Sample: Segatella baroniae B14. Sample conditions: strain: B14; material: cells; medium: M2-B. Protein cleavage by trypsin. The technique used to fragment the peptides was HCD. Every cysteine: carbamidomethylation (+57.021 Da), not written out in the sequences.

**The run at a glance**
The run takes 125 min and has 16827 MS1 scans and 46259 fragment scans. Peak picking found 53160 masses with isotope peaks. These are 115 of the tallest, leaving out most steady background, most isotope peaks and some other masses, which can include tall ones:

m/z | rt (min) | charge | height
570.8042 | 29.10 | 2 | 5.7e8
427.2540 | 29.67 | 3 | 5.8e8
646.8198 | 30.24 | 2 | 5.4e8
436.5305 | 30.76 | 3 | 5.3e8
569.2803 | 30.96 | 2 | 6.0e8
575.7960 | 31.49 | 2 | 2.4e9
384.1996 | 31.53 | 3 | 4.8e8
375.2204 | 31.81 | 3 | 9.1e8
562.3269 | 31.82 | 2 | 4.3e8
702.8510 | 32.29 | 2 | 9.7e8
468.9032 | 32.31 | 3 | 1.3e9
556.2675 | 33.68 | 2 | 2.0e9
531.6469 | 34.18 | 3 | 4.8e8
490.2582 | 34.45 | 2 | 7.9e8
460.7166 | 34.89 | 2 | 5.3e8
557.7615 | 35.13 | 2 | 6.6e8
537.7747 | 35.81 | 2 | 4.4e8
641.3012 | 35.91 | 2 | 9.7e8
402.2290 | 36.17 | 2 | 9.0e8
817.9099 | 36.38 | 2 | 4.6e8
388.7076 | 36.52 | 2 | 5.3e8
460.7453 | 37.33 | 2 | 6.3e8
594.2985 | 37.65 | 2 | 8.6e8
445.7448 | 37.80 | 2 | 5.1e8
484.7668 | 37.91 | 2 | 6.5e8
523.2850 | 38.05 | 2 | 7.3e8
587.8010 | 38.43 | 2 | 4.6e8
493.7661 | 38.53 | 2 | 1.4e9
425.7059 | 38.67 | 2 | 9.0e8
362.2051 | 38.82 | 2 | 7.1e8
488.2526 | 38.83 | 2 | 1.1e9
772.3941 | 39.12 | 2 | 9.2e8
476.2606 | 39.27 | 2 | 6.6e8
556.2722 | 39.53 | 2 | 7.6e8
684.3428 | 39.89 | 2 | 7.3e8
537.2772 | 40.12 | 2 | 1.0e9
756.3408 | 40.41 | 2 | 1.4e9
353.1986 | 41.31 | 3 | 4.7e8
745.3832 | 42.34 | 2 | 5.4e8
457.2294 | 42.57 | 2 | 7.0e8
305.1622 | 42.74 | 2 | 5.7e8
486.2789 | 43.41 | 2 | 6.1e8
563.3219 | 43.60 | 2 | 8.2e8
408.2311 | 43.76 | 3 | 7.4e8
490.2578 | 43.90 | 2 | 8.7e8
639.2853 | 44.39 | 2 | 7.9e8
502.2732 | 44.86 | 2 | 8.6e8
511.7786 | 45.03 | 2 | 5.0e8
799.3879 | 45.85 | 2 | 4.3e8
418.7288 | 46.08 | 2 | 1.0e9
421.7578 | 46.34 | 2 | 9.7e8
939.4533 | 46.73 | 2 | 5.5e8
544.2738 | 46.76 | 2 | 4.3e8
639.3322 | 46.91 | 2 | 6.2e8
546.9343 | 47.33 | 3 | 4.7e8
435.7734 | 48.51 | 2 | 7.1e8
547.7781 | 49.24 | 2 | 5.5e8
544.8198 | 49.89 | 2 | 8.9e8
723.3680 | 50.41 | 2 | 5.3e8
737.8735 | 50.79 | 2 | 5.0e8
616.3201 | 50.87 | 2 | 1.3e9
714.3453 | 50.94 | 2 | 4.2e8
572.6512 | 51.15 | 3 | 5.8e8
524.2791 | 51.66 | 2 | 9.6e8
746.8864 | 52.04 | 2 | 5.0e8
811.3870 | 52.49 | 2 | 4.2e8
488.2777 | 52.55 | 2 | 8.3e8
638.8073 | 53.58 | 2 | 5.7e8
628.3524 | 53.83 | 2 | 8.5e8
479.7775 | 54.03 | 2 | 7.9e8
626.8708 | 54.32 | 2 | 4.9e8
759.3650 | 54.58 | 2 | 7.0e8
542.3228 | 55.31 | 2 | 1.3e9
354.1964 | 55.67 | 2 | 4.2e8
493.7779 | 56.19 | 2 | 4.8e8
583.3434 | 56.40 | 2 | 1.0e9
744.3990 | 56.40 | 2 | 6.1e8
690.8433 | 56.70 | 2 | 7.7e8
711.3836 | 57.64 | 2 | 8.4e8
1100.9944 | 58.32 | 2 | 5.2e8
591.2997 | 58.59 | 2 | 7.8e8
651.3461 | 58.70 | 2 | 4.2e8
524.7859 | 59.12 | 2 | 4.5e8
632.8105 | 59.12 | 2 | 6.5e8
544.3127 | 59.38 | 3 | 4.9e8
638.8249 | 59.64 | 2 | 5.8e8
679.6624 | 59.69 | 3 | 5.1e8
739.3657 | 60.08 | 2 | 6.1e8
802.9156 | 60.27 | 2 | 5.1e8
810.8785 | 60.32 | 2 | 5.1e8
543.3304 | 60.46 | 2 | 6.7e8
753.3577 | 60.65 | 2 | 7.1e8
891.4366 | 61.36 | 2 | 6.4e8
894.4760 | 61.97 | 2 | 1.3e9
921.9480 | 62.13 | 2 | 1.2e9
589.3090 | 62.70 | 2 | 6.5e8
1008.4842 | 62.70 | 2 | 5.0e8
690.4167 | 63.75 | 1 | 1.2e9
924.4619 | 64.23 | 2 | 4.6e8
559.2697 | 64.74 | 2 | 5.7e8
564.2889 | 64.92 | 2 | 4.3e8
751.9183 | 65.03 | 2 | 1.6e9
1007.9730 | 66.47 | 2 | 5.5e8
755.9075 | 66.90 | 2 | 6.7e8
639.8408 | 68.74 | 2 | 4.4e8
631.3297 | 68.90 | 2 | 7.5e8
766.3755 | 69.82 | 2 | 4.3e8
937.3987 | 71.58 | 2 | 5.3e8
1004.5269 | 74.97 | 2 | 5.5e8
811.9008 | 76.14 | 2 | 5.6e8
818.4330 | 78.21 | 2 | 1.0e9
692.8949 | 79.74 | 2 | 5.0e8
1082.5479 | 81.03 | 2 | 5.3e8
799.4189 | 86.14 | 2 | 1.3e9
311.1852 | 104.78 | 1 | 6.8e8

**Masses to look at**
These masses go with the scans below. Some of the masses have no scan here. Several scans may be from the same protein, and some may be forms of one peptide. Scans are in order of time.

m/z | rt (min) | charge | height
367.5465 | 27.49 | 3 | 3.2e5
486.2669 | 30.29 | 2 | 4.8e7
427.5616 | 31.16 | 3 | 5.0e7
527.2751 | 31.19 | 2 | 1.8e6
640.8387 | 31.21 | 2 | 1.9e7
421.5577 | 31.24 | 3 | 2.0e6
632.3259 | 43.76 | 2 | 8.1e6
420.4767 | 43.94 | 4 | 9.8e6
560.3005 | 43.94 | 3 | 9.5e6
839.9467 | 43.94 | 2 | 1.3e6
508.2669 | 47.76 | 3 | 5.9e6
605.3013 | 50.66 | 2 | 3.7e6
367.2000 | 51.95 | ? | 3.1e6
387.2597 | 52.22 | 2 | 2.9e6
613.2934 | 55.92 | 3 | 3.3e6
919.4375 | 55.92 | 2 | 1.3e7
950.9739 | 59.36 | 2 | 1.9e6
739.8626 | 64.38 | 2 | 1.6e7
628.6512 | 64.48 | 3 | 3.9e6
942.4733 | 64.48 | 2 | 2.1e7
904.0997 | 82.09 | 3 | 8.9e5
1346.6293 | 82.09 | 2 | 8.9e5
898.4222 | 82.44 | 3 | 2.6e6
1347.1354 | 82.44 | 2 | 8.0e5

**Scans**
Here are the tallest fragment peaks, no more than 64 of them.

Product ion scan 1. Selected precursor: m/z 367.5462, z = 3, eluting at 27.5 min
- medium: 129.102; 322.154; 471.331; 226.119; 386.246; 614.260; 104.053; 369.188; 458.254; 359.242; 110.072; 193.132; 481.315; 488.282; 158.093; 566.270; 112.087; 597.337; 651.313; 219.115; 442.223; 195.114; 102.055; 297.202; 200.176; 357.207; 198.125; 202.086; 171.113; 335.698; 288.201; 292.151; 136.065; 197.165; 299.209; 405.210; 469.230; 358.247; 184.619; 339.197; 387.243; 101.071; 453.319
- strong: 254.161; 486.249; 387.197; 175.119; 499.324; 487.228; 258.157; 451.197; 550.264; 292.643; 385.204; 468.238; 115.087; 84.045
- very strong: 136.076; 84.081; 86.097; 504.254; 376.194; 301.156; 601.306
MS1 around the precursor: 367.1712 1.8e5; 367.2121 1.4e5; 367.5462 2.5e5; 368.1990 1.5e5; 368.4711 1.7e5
Peptide: KVASIPQSNR via the M+1 peak
Posterior probability: 0.99
From: Uncharacterized protein (PBR_1468, D8DTI4, Segatella baroniae)
Labelled peaks:
175.12 y1
376.19 y3
504.25 y4
601.31 y5
301.16 y5++
299.21 b3
499.32 b5
158.09 y1-NH3
487.23 y4-NH3
292.15 y5-H2O++
292.64 y5-NH3++
184.62 b4-H2O++
481.32 b5-H2O
200.18 a2
471.33 a5
171.11 int. VA
198.13 int. PQ-CO
226.12 int. PQ
84.05 imm(Q-NH3)
84.08 imm(K-NH3)
86.10 imm(L/I)
101.07 imm(Q)
112.09 imm(R-NH3)

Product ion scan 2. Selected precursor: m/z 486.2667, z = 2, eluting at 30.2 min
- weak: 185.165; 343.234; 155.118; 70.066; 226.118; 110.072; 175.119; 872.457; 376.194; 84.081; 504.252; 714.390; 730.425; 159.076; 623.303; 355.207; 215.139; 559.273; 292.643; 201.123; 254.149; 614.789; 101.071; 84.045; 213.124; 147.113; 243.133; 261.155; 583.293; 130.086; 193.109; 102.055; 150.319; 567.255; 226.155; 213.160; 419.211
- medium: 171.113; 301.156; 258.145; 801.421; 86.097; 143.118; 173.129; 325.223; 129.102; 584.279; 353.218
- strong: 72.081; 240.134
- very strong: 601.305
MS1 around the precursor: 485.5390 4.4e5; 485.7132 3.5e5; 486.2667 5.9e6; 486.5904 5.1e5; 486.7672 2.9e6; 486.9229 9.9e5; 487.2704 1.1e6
Peptide: VASIPQSNR
Posterior probability: 0.99
From: Uncharacterized protein (PBR_1468, D8DTI4, Segatella baroniae)
Labelled peaks:
175.12 y1
376.19 y3
504.25 y4
601.31 y5
301.16 y5++
714.39 y6
801.42 y7
872.46 y8
171.11 b2
258.15 b3
583.29 y5-H2O
584.28 y5-NH3
292.64 y5-NH3++
240.13 b3-H2O
353.22 b4-H2O
143.12 a2
159.08 int. AS
173.13 int. SI-CO
201.12 int. SI
226.12 int. PQ
70.07 imm(P)
72.08 imm(V)
84.05 imm(Q-NH3)
86.10 imm(L/I)
101.07 imm(Q)

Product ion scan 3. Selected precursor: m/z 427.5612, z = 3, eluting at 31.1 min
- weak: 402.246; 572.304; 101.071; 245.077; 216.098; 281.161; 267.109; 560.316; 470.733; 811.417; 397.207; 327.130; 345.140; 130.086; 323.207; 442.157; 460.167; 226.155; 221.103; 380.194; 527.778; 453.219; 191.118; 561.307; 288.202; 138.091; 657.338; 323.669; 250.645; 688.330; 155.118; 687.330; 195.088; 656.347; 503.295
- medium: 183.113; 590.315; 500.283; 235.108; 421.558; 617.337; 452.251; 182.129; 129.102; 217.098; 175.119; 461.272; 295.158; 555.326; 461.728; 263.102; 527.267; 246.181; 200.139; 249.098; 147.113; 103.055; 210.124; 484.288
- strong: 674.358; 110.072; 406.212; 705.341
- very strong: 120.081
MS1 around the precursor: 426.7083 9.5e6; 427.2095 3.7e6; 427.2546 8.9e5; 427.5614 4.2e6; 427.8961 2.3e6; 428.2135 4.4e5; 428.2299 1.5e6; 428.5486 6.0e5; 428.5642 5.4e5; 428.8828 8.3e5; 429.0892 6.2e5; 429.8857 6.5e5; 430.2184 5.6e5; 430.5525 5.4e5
Peptide: QVLEHGGGTNIR
Posterior probability: 0.99
From: Uncharacterized protein (PBR_1468, D8DTI4, Segatella baroniae)
Labelled peaks:
175.12 y1
288.20 y2
402.25 y3
503.30 y4
560.32 y5
617.34 y6
674.36 y7
811.42 y8
406.21 y8++
470.73 y9++
656.35 y7-H2O
657.34 y7-NH3
397.21 y8-H2O++
461.73 y9-H2O++
210.12 b2-H2O
323.21 b3-H2O
452.25 b4-H2O
295.16 b5-H2O++
323.67 b6-H2O++
101.07 a1
200.14 a2
421.56 parent-H2O+++
216.10 int. GGT
380.19 int. LEH
110.07 imm(H)

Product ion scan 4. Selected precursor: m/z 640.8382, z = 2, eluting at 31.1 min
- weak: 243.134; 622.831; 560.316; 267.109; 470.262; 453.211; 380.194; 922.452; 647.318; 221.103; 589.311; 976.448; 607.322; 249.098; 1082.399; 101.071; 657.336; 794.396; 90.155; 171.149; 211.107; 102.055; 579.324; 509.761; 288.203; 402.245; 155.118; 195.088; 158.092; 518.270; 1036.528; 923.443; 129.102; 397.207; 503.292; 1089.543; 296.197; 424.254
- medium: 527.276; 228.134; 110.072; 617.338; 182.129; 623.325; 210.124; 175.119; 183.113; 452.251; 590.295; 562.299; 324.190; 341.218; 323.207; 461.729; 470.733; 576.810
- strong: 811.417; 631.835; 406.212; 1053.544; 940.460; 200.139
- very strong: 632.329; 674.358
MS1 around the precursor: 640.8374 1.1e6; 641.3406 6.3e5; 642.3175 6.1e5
The same neutral mass as scan 3, in a different charge state and at about the same time. Recurring here: scan 3's y3, y4, y5, y6, y7, y8, y8++ and y9++.
Peptide: QVLEHGGGTNIR
Posterior probability: 0.99
From: Uncharacterized protein (PBR_1468, D8DTI4, Segatella baroniae)
Labelled peaks:
175.12 y1
288.20 y2
402.25 y3
503.29 y4
560.32 y5
617.34 y6
674.36 y7
811.42 y8
406.21 y8++
940.46 y9
470.73 y9++
1053.54 y10
527.28 y10++
576.81 y11++
228.13 b2
341.22 b3
470.26 b4
607.32 b5
158.09 y1-NH3
657.34 y7-NH3
794.40 y8-NH3
397.21 y8-H2O++
922.45 y9-H2O
461.73 y9-H2O++
518.27 y10-H2O++
210.12 b2-H2O
211.11 b2-NH3
323.21 b3-H2O
324.19 b3-NH3
452.25 b4-H2O
589.31 b5-H2O
590.30 b5-NH3
647.32 b6-NH3
976.45 b10-NH3
101.07 a1
200.14 a2
579.32 a5
631.84 parent-H2O++
632.33 parent-NH3++
195.09 int. HG
243.13 int. LE
249.10 int. EH-H2O
267.11 int. EH
380.19 int. LEH
102.06 imm(E)
110.07 imm(H)

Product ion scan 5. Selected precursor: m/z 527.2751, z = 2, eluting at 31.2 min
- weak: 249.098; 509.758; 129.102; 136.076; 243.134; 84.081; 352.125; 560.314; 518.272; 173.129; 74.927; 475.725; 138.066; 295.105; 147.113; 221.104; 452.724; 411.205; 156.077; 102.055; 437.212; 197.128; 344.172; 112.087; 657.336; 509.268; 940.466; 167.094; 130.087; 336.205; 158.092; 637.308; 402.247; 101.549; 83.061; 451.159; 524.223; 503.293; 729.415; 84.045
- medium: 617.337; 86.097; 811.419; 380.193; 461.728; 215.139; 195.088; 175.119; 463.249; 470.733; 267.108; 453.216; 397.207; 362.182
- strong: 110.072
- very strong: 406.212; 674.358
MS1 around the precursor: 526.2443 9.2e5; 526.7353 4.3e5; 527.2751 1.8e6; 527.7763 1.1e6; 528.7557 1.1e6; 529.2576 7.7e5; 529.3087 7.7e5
Compared with scan 3, this peptide measures about 227.13 Da lighter. The peaks in common include scan 3's y3, y4, y5, y6, y7, y8, y8++ and y9++.
Peptide: LEHGGGTNIR
Posterior probability: 0.99
From: Uncharacterized protein (PBR_1468, D8DTI4, Segatella baroniae)
Labelled peaks:
175.12 y1
402.25 y3
503.29 y4
560.31 y5
617.34 y6
674.36 y7
811.42 y8
406.21 y8++
940.47 y9
470.73 y9++
243.13 b2
380.19 b3
437.21 b4
158.09 y1-NH3
657.34 y7-NH3
397.21 y8-H2O++
461.73 y9-H2O++
362.18 b3-H2O
215.14 a2
518.27 parent-H2O++
167.09 int. HG-CO
195.09 int. HG
249.10 int. EH-H2O
267.11 int. EH
84.05 imm(E-H2O)
86.10 imm(L/I)
102.06 imm(E)
110.07 imm(H)
112.09 imm(R-NH3)

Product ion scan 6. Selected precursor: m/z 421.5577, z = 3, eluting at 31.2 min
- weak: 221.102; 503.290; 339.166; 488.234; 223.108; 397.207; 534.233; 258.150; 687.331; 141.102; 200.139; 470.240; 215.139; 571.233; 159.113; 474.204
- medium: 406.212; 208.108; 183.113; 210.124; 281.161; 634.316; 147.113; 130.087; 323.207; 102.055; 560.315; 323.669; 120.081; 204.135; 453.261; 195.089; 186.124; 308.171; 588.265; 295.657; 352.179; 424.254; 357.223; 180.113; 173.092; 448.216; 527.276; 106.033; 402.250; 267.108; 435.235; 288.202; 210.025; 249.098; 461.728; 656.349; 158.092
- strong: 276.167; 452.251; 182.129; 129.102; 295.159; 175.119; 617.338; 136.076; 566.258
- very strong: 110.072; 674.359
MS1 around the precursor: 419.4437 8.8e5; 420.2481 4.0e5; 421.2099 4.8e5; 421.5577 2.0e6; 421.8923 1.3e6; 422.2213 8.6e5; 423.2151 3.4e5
Compared with scan 3, the neutral mass is about 18.01 Da lighter. Shared peaks include scan 3's y1, y2, y3, y4, y5, y6, y7 and y8++. Shifted by that mass, divided by the ion's charge: that scan's y9++ to 461.73.
Peptide: QVLE(-18.01)HGGGTNIR
Posterior probability: 0.80
From: Uncharacterized protein (PBR_1468, D8DTI4, Segatella baroniae), if the peptide is right
Labelled peaks:
175.12 y1
288.20 y2
402.25 y3
503.29 y4
560.32 y5
617.34 y6
674.36 y7
406.21 y8++
461.73 y9++
452.25 b4
295.16 b5++
323.67 b6++
352.18 b7++
488.23 b10++
158.09 y1-NH3
656.35 y7-H2O
397.21 y8-H2O++
210.12 b2-H2O
323.21 b3-H2O
200.14 a2
424.25 a4
195.09 int. HG
221.10 int. E(-18.01)H-CO
249.10 int. E(-18.01)H
110.07 imm(H)

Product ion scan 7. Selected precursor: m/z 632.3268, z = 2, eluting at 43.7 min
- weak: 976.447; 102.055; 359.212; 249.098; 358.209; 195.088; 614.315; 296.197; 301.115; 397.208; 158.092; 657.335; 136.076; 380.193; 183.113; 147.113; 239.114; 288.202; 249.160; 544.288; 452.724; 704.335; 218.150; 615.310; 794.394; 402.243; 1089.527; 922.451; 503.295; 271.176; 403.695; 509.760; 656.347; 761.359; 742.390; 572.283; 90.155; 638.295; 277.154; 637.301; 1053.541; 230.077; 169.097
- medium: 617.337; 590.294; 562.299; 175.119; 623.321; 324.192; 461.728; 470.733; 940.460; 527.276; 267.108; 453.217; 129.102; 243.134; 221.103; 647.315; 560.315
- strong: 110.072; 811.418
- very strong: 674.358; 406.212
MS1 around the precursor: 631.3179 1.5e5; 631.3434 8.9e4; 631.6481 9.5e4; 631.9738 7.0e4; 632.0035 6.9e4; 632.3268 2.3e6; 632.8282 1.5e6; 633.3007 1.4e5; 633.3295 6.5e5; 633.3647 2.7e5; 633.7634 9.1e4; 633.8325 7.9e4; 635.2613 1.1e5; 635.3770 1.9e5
Compared with scan 3, this peptide measures about 17.02 Da lighter. Shared peaks include scan 3's y3, y4, y5, y6, y7, y8, y8++ and y9++.
Peptide: (-17.03)-QVLEHGGGTNIR
Posterior probability: 0.99
From: Uncharacterized protein (PBR_1468, D8DTI4, Segatella baroniae)
Labelled peaks:
175.12 y1
288.20 y2
402.24 y3
503.30 y4
560.32 y5
617.34 y6
674.36 y7
811.42 y8
406.21 y8++
940.46 y9
470.73 y9++
1053.54 y10
527.28 y10++
324.19 b3
590.29 b5
647.32 b6
704.34 b7
761.36 b8
976.45 b10
1089.53 b11
158.09 y1-NH3
271.18 y2-NH3
656.35 y7-H2O
657.34 y7-NH3
794.39 y8-NH3
397.21 y8-H2O++
922.45 y9-H2O
461.73 y9-H2O++
572.28 b5-H2O
183.11 a2
296.20 a3
562.30 a5
623.32 parent-H2O++
195.09 int. HG
239.11 int. EH-CO
243.13 int. LE
249.10 int. EH-H2O
267.11 int. EH
380.19 int. LEH
102.06 imm(E)
110.07 imm(H)

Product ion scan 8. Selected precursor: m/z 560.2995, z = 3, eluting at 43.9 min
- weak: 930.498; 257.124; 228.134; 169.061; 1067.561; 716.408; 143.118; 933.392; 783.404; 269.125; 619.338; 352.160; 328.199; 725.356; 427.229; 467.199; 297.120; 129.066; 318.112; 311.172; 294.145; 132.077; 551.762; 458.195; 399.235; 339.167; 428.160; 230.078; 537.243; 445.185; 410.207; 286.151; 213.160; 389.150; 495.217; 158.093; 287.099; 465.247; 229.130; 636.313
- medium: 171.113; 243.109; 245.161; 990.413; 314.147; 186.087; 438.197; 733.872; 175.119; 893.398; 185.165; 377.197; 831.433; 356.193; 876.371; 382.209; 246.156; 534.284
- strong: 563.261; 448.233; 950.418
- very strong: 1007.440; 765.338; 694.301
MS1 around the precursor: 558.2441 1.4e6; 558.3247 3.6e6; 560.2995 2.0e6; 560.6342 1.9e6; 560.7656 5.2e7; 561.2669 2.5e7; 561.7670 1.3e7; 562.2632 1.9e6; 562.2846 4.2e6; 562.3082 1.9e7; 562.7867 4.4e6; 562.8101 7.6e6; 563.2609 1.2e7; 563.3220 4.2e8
Peptide: LVNDGIHVDGVEAGKR
Posterior probability: 0.90
From: Uncharacterized protein (PBR_1468, D8DTI4, Segatella baroniae)
Labelled peaks:
175.12 y1
716.41 y7
831.43 y8
930.50 y9
1067.56 y10
534.28 y10++
619.34 y12++
733.87 y14++
783.40 y15++
213.16 b2
158.09 y1-NH3
725.36 y14-NH3++
185.17 a2
Probable co-eluting peptide: IGGQAMDAMAR [z=2] - b2 171.11, b3 228.13, y2 246.16, b4 356.19, y3 377.20, b5 427.23, y4 448.23, y5 563.26, y6 694.30, y7 765.34, y8 893.40, y9 950.42, y10 1007.44

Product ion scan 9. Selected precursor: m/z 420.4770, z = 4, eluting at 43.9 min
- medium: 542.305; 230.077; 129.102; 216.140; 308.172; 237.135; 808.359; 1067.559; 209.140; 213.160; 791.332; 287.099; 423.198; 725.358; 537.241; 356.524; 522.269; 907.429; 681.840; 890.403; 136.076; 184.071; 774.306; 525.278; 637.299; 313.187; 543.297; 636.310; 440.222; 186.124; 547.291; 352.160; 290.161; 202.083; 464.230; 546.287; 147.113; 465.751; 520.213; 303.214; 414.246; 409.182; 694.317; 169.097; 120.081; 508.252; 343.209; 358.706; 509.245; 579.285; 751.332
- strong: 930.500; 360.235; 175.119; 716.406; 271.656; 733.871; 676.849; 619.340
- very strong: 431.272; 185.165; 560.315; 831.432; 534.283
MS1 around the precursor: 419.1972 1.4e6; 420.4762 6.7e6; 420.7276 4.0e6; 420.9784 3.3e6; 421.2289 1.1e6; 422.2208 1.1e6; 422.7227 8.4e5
The same neutral mass as scan 8, at another charge and at about the same time. Recurring here: scan 8's y1, y7, y8, y9, y10, y10++, y12++ and y14++.
Peptide: LVNDGIHVDGVEAGKR
Posterior probability: 0.99
From: Uncharacterized protein (PBR_1468, D8DTI4, Segatella baroniae)
Labelled peaks:
175.12 y1
303.21 y2
360.24 y3
431.27 y4
216.14 y4++
560.32 y5
716.41 y7
358.71 y7++
831.43 y8
930.50 y9
465.75 y9++
1067.56 y10
534.28 y10++
356.52 y10+++
619.34 y12++
676.85 y13++
733.87 y14++
213.16 b2
343.21 y3-NH3
414.25 y4-NH3
542.31 y5-H2O
271.66 y5-H2O++
525.28 y10-H2O++
725.36 y14-NH3++
185.17 a2
186.12 int. GK
202.08 int. ND-CO
209.14 int. HV-CO
230.08 int. ND
237.14 int. HV
287.10 int. NDG
308.17 int. GIH
352.16 int. HVD
409.18 int. HVDG
423.20 int. DGIH

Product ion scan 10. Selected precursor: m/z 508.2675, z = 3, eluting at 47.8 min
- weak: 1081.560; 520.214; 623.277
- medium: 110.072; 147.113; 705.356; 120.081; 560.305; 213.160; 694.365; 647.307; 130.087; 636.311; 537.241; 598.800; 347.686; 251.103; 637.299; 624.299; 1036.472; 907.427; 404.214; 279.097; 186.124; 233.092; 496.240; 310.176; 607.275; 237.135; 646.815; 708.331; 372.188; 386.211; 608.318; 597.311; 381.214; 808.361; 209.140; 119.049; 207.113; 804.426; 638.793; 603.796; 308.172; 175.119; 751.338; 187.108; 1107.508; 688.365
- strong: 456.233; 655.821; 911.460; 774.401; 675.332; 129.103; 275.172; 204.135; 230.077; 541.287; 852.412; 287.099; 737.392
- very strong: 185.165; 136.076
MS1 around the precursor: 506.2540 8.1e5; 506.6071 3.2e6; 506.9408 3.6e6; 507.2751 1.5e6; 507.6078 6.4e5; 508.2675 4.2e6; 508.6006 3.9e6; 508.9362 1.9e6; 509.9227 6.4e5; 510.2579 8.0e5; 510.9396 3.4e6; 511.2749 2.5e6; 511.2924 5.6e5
Compared with scan 8, this peptide measures about 156.10 Da lighter. Recurring here: that scan's b2. Shifted by that mass, divided by the ion's charge: scan 8's y7 to 560.31 (y6 here), y8 to 675.33 (y7 here), y9 to 774.40 (y8 here), y10 to 911.46 (y9 here), y10++ to 456.23 (y9++ here).
Peptide: LVNDGIHVDGVEAGK
Posterior probability: 0.99
From: Uncharacterized protein (PBR_1468, D8DTI4, Segatella baroniae)
Labelled peaks:
147.11 y1
204.14 y2
275.17 y3
404.21 y4
560.31 y6
675.33 y7
774.40 y8
911.46 y9
456.23 y9++
1081.56 y11
541.29 y11++
598.80 y12++
655.82 y13++
705.36 y14++
213.16 b2
129.10 y1-H2O
130.09 y1-NH3
186.12 y2-H2O
187.11 y2-NH3
646.82 y13-H2O++
647.31 y13-NH3++
310.18 b3-NH3
185.17 a2
209.14 int. HV-CO
230.08 int. ND
237.14 int. HV
287.10 int. NDG
308.17 int. GIH
110.07 imm(H)
Probable co-eluting peptide: YDLQDAYK [z=2] - b2 279.10, y3 381.21, y4 496.24, y5 624.30, y7 852.41

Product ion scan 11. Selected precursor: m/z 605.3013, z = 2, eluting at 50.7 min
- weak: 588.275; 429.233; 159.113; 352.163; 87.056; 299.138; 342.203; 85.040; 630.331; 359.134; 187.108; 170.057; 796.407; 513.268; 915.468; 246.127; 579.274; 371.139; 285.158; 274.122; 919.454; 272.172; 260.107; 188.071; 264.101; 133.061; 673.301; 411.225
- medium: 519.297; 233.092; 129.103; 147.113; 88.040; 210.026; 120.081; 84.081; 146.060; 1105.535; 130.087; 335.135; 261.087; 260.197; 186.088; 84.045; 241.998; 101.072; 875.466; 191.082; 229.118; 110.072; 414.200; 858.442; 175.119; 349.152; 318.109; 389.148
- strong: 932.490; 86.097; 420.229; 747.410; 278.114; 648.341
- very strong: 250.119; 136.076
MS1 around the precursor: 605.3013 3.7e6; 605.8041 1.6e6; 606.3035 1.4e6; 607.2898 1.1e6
Peptide: NYGQVEVCIK
Posterior probability: 0.99
From: Uncharacterized protein (PBR_1468, D8DTI4, Segatella baroniae)
Labelled peaks:
147.11 y1
260.20 y2
420.23 y3
519.30 y4
648.34 y5
747.41 y6
875.47 y7
932.49 y8
278.11 b2
335.14 b3
129.10 y1-H2O
130.09 y1-NH3
630.33 y5-H2O
858.44 y7-NH3
429.23 y7-H2O++
915.47 y8-NH3
260.11 b2-H2O
261.09 b2-NH3
318.11 b3-NH3
673.30 b6-H2O
87.06 a1
250.12 a2
186.09 int. GQ
229.12 int. VE
246.13 int. CI-CO
274.12 int. CI
285.16 int. GQV
349.15 int. YGQ
371.14 int. EVC-H2O
389.15 int. EVC
414.20 int. GQVE
84.05 imm(E-H2O)
84.08 imm(K-NH3)
86.10 imm(L/I)
101.07 imm(Q)
136.08 imm(Y)

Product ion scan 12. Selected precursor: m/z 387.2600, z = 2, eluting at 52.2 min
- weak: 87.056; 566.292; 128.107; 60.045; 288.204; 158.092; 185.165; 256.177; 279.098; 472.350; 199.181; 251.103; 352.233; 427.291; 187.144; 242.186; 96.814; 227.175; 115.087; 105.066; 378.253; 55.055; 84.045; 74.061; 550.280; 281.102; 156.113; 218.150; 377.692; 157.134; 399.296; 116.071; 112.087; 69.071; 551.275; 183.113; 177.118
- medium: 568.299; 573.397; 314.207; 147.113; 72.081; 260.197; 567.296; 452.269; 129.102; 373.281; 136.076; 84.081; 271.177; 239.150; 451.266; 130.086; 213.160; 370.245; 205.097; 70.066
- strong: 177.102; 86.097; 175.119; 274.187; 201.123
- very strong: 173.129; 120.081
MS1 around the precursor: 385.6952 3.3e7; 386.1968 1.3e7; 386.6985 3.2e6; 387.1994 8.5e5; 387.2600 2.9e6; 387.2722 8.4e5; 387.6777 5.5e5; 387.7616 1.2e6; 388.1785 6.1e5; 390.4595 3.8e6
Peptide: SITVIIK
Posterior probability: 0.99
From: Uncharacterized protein (PBR_1468, D8DTI4, Segatella baroniae)
Labelled peaks:
147.11 y1
260.20 y2
373.28 y3
472.35 y4
573.40 y5
201.12 b2
129.10 y1-H2O
130.09 y1-NH3
242.19 y2-H2O
183.11 b2-H2O
60.05 a1
173.13 a2
378.25 parent-H2O++
314.21 int. ITV
427.29 int. ITVI
72.08 imm(V)
74.06 imm(T)
84.08 imm(K-NH3)
86.10 imm(L/I)

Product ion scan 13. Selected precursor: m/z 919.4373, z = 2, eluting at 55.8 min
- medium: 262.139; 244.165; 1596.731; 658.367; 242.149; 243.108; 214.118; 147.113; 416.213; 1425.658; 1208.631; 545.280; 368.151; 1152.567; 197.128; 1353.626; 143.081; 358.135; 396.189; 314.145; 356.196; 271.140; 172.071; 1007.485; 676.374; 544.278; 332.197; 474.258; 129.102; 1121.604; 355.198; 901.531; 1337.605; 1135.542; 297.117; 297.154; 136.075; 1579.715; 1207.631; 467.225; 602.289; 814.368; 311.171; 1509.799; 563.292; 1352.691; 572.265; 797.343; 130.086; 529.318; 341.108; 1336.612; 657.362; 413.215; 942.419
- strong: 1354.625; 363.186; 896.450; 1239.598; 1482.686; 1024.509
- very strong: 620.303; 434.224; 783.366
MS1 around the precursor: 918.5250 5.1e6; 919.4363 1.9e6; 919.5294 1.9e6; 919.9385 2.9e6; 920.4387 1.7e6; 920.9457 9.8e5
Peptide: AAVNGADSQQLYWATDK
Posterior probability: 0.99
From: Uncharacterized protein (PBR_1468, D8DTI4, Segatella baroniae)
Labelled peaks:
147.11 y1
262.14 y2
363.19 y3
434.22 y4
620.30 y5
783.37 y6
896.45 y7
1024.51 y8
1152.57 y9
1239.60 y10
1354.63 y11
1425.66 y12
1482.69 y13
1596.73 y14
143.08 b2
242.15 b3
356.20 b4
413.22 b5
814.37 b9
942.42 b10
129.10 y1-H2O
130.09 y1-NH3
416.21 y4-H2O
602.29 y5-H2O
1007.49 y8-NH3
1135.54 y9-NH3
1336.61 y11-H2O
1337.61 y11-NH3
396.19 b5-NH3
467.23 b6-NH3
797.34 b9-NH3
172.07 int. NG
214.12 int. VN
243.11 int. NGA
271.14 int. VNG
358.14 int. NGAD
136.08 imm(Y)

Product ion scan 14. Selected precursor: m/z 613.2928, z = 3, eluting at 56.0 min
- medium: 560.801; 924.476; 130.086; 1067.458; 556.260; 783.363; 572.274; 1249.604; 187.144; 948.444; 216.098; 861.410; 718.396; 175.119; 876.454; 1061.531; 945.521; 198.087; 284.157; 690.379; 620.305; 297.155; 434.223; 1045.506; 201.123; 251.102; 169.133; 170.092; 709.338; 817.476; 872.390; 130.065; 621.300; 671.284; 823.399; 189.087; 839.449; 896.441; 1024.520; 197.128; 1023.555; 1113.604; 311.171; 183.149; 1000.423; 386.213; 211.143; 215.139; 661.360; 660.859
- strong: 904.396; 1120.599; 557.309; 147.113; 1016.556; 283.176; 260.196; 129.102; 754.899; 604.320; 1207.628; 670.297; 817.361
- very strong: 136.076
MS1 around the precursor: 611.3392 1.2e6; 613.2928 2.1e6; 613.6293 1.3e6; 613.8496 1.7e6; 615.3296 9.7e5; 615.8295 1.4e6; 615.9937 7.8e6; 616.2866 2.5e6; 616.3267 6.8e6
Same neutral mass as scan 13, in a different charge state and at about the same time. Shared peaks include that scan's y1, y4, y5, y6, y7 and y8.
Peptide: AAVNGADSQQLYWATDK
Posterior probability: 0.90
From: Uncharacterized protein (PBR_1468, D8DTI4, Segatella baroniae)
Labelled peaks:
147.11 y1
434.22 y4
620.31 y5
783.36 y6
896.44 y7
1024.52 y8
129.10 y1-H2O
130.09 y1-NH3
136.08 imm(Y)
Probable co-eluting peptide: GGTISTISPVTYREDIK [z=3] - b3 216.10, y2 260.20, y7 924.48, y9 1120.60, y10 1207.63

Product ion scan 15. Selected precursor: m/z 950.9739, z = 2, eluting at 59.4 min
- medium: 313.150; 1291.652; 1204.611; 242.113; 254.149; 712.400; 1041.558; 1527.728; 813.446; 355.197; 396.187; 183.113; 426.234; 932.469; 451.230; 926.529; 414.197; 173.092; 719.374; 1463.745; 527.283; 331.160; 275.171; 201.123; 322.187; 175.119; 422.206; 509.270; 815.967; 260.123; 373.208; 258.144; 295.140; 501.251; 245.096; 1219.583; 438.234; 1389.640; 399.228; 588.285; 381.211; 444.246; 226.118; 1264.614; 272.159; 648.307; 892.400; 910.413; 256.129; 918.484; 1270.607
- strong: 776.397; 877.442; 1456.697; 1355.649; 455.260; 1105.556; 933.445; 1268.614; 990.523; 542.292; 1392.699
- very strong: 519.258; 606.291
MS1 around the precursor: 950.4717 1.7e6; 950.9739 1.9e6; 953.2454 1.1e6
Peptide: LSATATSYDLTGLSPM(+15.99)QK via the M+1 peak
Posterior probability: 0.99
From: Uncharacterized protein (PBR_1468, D8DTI4, Segatella baroniae)
Labelled peaks:
275.17 y2
422.21 y3
519.26 y4
606.29 y5
719.37 y6
776.40 y7
877.44 y8
990.52 y9
1105.56 y10
1268.61 y11
1355.65 y12
1456.70 y13
1527.73 y14
201.12 b2
272.16 b3
373.21 b4
444.25 b5
910.41 b9
258.14 y2-NH3
455.26 y4-CH4SO
501.25 y4-H2O
542.29 y5-CH4SO
588.29 y5-H2O
712.40 y7-CH4SO
813.45 y8-CH4SO
926.53 y9-CH4SO
1041.56 y10-CH4SO
1204.61 y11-CH4SO
1291.65 y12-CH4SO
1392.70 y13-CH4SO
183.11 b2-H2O
254.15 b3-H2O
355.20 b4-H2O
426.23 b5-H2O
527.28 b6-H2O
892.40 b9-H2O
173.09 int. AT
242.11 int. SAT-H2O
245.10 int. PM(+15.99)
260.12 int. SAT
331.16 int. SATA

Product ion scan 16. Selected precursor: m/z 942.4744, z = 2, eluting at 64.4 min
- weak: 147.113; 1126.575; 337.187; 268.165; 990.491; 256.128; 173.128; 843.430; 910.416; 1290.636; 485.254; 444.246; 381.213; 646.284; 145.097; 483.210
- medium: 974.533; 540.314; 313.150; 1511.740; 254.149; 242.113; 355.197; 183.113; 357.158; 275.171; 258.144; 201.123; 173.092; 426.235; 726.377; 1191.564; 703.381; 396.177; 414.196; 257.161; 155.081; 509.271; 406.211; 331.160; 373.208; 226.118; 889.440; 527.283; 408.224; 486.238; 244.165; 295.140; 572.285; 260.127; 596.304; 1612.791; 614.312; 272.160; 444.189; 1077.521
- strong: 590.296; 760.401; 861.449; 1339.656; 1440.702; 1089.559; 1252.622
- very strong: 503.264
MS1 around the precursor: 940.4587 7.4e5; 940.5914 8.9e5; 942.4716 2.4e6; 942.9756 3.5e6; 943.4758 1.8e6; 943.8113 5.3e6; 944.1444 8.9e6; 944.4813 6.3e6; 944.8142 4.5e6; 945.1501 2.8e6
Peptide: LSATATSYDLTGLSPMQK
Posterior probability: 0.99
From: Uncharacterized protein (PBR_1468, D8DTI4, Segatella baroniae)
Labelled peaks:
147.11 y1
275.17 y2
406.21 y3
503.26 y4
590.30 y5
703.38 y6
760.40 y7
861.45 y8
974.53 y9
1089.56 y10
1252.62 y11
1339.66 y12
1440.70 y13
1511.74 y14
1612.79 y15
201.12 b2
272.16 b3
373.21 b4
444.25 b5
910.42 b9
257.16 y2-H2O
258.14 y2-NH3
485.25 y4-H2O
486.24 y4-NH3
572.29 y5-H2O
183.11 b2-H2O
254.15 b3-H2O
355.20 b4-H2O
426.24 b5-H2O
527.28 b6-H2O
614.31 b7-H2O
173.13 a2
244.17 a3
145.10 int. AT-CO
155.08 int. AT-H2O
173.09 int. AT
331.16 int. SATA
357.16 int. PMQ
444.19 int. SPMQ

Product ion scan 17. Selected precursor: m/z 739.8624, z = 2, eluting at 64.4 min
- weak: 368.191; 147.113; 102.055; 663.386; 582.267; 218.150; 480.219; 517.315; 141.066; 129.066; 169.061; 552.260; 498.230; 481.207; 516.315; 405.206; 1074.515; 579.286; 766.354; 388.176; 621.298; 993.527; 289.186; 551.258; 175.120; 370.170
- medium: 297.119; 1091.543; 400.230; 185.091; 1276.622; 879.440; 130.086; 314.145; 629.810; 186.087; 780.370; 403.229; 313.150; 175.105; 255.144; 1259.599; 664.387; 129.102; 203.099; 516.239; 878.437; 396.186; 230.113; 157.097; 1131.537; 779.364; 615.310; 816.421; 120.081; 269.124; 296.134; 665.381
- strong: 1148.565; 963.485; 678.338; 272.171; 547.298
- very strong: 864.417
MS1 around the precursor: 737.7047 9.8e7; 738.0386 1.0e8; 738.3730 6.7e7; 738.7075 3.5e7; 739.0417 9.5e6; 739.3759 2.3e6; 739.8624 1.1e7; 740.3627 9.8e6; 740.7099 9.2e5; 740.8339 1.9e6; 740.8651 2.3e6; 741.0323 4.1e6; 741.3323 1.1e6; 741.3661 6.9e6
Peptide: TTQGQVWMFQPR
Posterior probability: 0.99
From: Uncharacterized protein (PBR_1468, D8DTI4, Segatella baroniae)
Labelled peaks:
175.12 y1
272.17 y2
400.23 y3
547.30 y4
678.34 y5
864.42 y6
963.49 y7
1091.54 y8
1148.57 y9
1276.62 y10
516.24 b5
615.31 b6
255.14 y2-NH3
1074.52 y8-NH3
1131.54 y9-NH3
1259.60 y10-NH3
185.09 b2-H2O
313.15 b3-H2O
370.17 b4-H2O
498.23 b5-H2O
175.11 a2
186.09 int. QG
230.11 int. TQ
314.15 int. QGQ
120.08 imm(F)

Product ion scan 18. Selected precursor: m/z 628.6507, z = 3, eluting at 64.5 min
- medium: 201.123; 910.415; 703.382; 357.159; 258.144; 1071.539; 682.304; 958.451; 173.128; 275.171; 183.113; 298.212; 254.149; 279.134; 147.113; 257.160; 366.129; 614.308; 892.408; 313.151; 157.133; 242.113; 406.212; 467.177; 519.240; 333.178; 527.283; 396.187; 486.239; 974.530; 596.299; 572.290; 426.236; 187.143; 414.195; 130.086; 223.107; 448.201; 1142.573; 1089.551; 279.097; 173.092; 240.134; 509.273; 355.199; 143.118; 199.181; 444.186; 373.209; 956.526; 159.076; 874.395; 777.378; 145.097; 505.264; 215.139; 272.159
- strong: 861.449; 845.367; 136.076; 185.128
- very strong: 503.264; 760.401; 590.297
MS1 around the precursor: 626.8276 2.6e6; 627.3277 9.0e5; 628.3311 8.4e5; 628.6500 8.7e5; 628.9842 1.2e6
The same neutral mass as scan 16, in a different charge state and at about the same time. Shared peaks include scan 16's y3, y4, y5, y6, y7, y8, y9 and y10.
Peptide: LSATATSYDLTGLSPMQK
Posterior probability: 0.99
From: Uncharacterized protein (PBR_1468, D8DTI4, Segatella baroniae)
Labelled peaks:
147.11 y1
275.17 y2
406.21 y3
503.26 y4
590.30 y5
703.38 y6
760.40 y7
861.45 y8
974.53 y9
1089.55 y10
201.12 b2
272.16 b3
373.21 b4
910.42 b9
130.09 y1-NH3
257.16 y2-H2O
258.14 y2-NH3
486.24 y4-NH3
572.29 y5-H2O
956.53 y9-H2O
1071.54 y10-H2O
183.11 b2-H2O
254.15 b3-H2O
355.20 b4-H2O
426.24 b5-H2O
527.28 b6-H2O
614.31 b7-H2O
777.38 b8-H2O
892.41 b9-H2O
173.13 a2
145.10 int. AT-CO
159.08 int. SA
173.09 int. AT
187.14 int. LT-CO
215.14 int. LT
279.10 int. YD
357.16 int. PMQ
366.13 int. SYD
467.18 int. TSYD
136.08 imm(Y)

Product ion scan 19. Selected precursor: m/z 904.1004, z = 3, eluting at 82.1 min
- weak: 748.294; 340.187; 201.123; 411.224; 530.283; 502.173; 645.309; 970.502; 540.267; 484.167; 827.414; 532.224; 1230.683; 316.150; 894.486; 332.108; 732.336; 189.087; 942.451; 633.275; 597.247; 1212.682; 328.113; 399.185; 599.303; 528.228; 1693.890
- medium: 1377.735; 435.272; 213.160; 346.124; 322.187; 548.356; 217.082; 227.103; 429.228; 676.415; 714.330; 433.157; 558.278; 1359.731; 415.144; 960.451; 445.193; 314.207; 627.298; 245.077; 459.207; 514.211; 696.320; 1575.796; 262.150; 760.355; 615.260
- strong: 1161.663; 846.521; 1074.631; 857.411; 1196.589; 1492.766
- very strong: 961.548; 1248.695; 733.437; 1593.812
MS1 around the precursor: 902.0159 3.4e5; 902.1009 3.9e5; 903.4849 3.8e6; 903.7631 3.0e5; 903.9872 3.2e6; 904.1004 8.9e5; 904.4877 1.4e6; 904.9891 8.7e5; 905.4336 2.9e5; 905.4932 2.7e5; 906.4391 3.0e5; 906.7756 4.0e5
Peptide: TAEVSADGFTSWM(+15.99)LPELPPNATDSR via the M+2 peak
Posterior probability: 0.40
Other contenders: TAEVSADGFTSW(+15.99)MLPELPPNATDSR via the M+2 peak [0.05]
The doubt is over which residue is modified.
From: Uncharacterized protein (PBR_1468, D8DTI4, Segatella baroniae), if the peptide is right
Labelled peaks (best match):
262.15 y2
760.36 y7
857.41 y8
970.50 y9
1196.59 y11

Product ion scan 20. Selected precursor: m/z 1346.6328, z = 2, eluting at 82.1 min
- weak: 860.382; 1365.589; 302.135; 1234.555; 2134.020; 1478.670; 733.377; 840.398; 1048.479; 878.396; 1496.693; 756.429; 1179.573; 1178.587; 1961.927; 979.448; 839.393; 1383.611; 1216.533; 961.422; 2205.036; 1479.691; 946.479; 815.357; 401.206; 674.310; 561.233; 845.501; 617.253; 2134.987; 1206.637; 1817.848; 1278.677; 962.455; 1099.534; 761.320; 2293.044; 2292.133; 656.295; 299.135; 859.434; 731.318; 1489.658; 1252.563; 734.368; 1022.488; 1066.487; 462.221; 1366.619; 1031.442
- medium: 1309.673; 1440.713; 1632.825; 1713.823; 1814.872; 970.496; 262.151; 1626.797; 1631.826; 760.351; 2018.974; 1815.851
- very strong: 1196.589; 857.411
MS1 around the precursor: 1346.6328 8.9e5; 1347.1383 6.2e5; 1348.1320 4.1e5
Peptide: TAEVSADGFTSWMLPELPPNATDSR
Posterior probability: 0.99
From: Uncharacterized protein (PBR_1468, D8DTI4, Segatella baroniae)
Labelled peaks:
262.15 y2
760.35 y7
857.41 y8
970.50 y9
1099.53 y10
1196.59 y11
1309.67 y12
1440.71 y13
1626.80 y14
1713.82 y15
1814.87 y16
1961.93 y17
2018.97 y18
2134.02 y19
2205.04 y20
302.14 b3
401.21 b4
674.31 b7
731.32 b8
878.40 b9
979.45 b10
1066.49 b11
1252.56 b12
1383.61 b13
1496.69 b14
839.39 y8-H2O
840.40 y8-NH3
1178.59 y11-H2O
1179.57 y11-NH3
656.30 b7-H2O
860.38 b9-H2O
961.42 b10-H2O
1048.48 b11-H2O
1234.56 b12-H2O
1365.59 b13-H2O
1478.67 b14-H2O
1817.85 b17-H2O

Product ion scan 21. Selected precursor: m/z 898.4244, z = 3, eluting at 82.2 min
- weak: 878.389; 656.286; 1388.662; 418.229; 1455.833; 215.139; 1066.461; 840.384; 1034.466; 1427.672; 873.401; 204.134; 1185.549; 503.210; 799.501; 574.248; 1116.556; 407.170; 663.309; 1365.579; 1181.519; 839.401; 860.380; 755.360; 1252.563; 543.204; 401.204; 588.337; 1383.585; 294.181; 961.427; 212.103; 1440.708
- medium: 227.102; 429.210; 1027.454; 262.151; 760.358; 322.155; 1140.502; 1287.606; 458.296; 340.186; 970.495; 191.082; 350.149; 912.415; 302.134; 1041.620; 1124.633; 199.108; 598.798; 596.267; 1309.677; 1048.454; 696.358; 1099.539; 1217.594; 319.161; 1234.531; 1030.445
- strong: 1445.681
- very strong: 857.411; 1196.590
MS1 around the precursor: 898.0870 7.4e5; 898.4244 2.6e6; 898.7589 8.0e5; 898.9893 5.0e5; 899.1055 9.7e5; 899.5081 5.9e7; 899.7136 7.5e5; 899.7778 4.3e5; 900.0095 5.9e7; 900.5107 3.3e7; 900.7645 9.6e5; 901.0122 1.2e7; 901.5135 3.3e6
Peptide: TAEVSADGFTSWMLPELPPNATDSR via the M+1 peak
Posterior probability: 0.99
From: Uncharacterized protein (PBR_1468, D8DTI4, Segatella baroniae)
Labelled peaks:
262.15 y2
663.31 y6
760.36 y7
857.41 y8
429.21 y8++
970.50 y9
1099.54 y10
1196.59 y11
598.80 y11++
1309.68 y12
1440.71 y13
302.13 b3
401.20 b4
878.39 b9
1066.46 b11
1383.59 b13
839.40 y8-H2O
840.38 y8-NH3
656.29 b7-H2O
860.38 b9-H2O
961.43 b10-H2O
1048.45 b11-H2O
1234.53 b12-H2O
1365.58 b13-H2O
199.11 int. PE-CO
212.10 int. PN
227.10 int. PE
340.19 int. LPE
596.27 int. PPNATD

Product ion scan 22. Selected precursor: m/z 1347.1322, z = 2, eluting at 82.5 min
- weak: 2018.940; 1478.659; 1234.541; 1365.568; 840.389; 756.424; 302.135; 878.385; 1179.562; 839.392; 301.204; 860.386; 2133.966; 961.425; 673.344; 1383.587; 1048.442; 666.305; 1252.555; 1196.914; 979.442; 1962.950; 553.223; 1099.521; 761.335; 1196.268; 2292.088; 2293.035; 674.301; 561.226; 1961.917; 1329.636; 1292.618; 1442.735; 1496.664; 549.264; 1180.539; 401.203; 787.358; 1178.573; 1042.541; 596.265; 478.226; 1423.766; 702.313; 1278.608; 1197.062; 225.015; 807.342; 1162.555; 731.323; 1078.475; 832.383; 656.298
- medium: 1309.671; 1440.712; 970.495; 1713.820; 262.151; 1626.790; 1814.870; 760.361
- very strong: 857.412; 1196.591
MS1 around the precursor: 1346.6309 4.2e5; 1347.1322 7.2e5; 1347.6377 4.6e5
Peptide: TAEVSADGFTSWMLPELPPNATDSR via the M+1 peak
Posterior probability: 0.99
From: Uncharacterized protein (PBR_1468, D8DTI4, Segatella baroniae)
Labelled peaks:
262.15 y2
478.23 y4
549.26 y5
760.36 y7
857.41 y8
970.50 y9
1099.52 y10
1196.59 y11
1309.67 y12
1440.71 y13
1626.79 y14
1713.82 y15
1814.87 y16
1961.92 y17
2018.94 y18
2133.97 y19
2292.09 y21
302.14 b3
401.20 b4
674.30 b7
731.32 b8
878.39 b9
979.44 b10
1252.56 b12
1383.59 b13
1496.66 b14
839.39 y8-H2O
840.39 y8-NH3
1178.57 y11-H2O
1179.56 y11-NH3
656.30 b7-H2O
860.39 b9-H2O
961.43 b10-H2O
1048.44 b11-H2O
1234.54 b12-H2O
1365.57 b13-H2O
1478.66 b14-H2O
596.27 int. PPNATD

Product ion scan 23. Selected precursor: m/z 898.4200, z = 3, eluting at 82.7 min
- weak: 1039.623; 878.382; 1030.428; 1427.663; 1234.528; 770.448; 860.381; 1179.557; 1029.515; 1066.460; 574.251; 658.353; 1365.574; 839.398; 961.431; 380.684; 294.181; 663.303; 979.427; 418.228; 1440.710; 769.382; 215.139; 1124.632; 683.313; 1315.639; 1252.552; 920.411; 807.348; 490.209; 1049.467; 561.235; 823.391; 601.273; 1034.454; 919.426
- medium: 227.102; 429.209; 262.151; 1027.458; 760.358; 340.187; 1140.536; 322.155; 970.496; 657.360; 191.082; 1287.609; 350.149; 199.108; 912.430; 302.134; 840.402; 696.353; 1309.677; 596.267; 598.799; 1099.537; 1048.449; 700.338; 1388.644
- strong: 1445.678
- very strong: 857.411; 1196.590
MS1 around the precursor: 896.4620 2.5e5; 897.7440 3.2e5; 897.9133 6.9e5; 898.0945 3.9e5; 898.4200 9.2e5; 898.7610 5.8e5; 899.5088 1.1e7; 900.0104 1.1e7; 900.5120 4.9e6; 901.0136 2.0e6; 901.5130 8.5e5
Peptide: TAEVSADGFTSWMLPELPPNATDSR via the M+1 peak
Posterior probability: 0.99
From: Uncharacterized protein (PBR_1468, D8DTI4, Segatella baroniae)
Labelled peaks:
262.15 y2
663.30 y6
760.36 y7
380.68 y7++
857.41 y8
429.21 y8++
970.50 y9
1099.54 y10
1196.59 y11
598.80 y11++
1309.68 y12
1440.71 y13
302.13 b3
878.38 b9
979.43 b10
1066.46 b11
1252.55 b12
839.40 y8-H2O
1179.56 y11-NH3
1287.61 y24-NH3++
860.38 b9-H2O
961.43 b10-H2O
1048.45 b11-H2O
1234.53 b12-H2O
1365.57 b13-H2O
199.11 int. PE-CO
227.10 int. PE
340.19 int. LPE
596.27 int. PPNATD
840.40 y8-H2O isotope

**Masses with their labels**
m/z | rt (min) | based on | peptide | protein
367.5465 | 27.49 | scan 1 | KVASIPQSNR via the M+1 peak | Uncharacterized protein (D8DTI4)
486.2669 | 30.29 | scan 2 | VASIPQSNR | Uncharacterized protein (D8DTI4)
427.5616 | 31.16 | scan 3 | QVLEHGGGTNIR | Uncharacterized protein (D8DTI4)
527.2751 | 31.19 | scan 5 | LEHGGGTNIR | Uncharacterized protein (D8DTI4)
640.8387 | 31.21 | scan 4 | QVLEHGGGTNIR | Uncharacterized protein (D8DTI4)
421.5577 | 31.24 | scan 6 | QVLE(-18.01)HGGGTNIR (uncertain) | Uncharacterized protein (D8DTI4), if the peptide is right
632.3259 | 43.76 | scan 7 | (-17.03)-QVLEHGGGTNIR | Uncharacterized protein (D8DTI4)
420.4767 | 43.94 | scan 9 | LVNDGIHVDGVEAGKR | Uncharacterized protein (D8DTI4)
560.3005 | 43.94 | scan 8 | LVNDGIHVDGVEAGKR | Uncharacterized protein (D8DTI4)
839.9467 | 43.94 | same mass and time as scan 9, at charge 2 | LVNDGIHVDGVEAGKR | Uncharacterized protein (D8DTI4)
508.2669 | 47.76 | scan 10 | LVNDGIHVDGVEAGK | Uncharacterized protein (D8DTI4)
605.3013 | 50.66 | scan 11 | NYGQVEVCIK | Uncharacterized protein (D8DTI4)
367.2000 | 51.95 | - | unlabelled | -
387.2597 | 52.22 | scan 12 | SITVIIK | Uncharacterized protein (D8DTI4)
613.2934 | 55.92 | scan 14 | AAVNGADSQQLYWATDK | Uncharacterized protein (D8DTI4)
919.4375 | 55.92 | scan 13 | AAVNGADSQQLYWATDK | Uncharacterized protein (D8DTI4)
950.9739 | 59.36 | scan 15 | LSATATSYDLTGLSPM(+15.99)QK via the M+1 peak | Uncharacterized protein (D8DTI4)
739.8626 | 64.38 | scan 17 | TTQGQVWMFQPR | Uncharacterized protein (D8DTI4)
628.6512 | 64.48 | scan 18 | LSATATSYDLTGLSPMQK | Uncharacterized protein (D8DTI4)
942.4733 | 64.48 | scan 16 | LSATATSYDLTGLSPMQK | Uncharacterized protein (D8DTI4)
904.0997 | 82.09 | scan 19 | TAEVSADGFTSWM(+15.99)LPELPPNATDSR via the M+2 peak (only a guess) | Uncharacterized protein (D8DTI4), if the peptide is right
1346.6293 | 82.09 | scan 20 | TAEVSADGFTSWMLPELPPNATDSR | Uncharacterized protein (D8DTI4)
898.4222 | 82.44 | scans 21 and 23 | TAEVSADGFTSWMLPELPPNATDSR via the M+1 peak | Uncharacterized protein (D8DTI4)
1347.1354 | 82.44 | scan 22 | TAEVSADGFTSWMLPELPPNATDSR via the M+1 peak | Uncharacterized protein (D8DTI4)

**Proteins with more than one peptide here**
- Scans 1, 2, 3, 4, 5, 7, 8, 9, 10, 11, 12, 13, 14, 15, 16, 17, 18, 20, 21, 22 and 23: 12 peptides of Uncharacterized protein (PBR_1468, D8DTI4, Segatella baroniae). These scans cover residues 45-79, 101-123, 156-165, 235-281 and 294-305 of its 832 residues. Scans 6 and 19 may belong here too.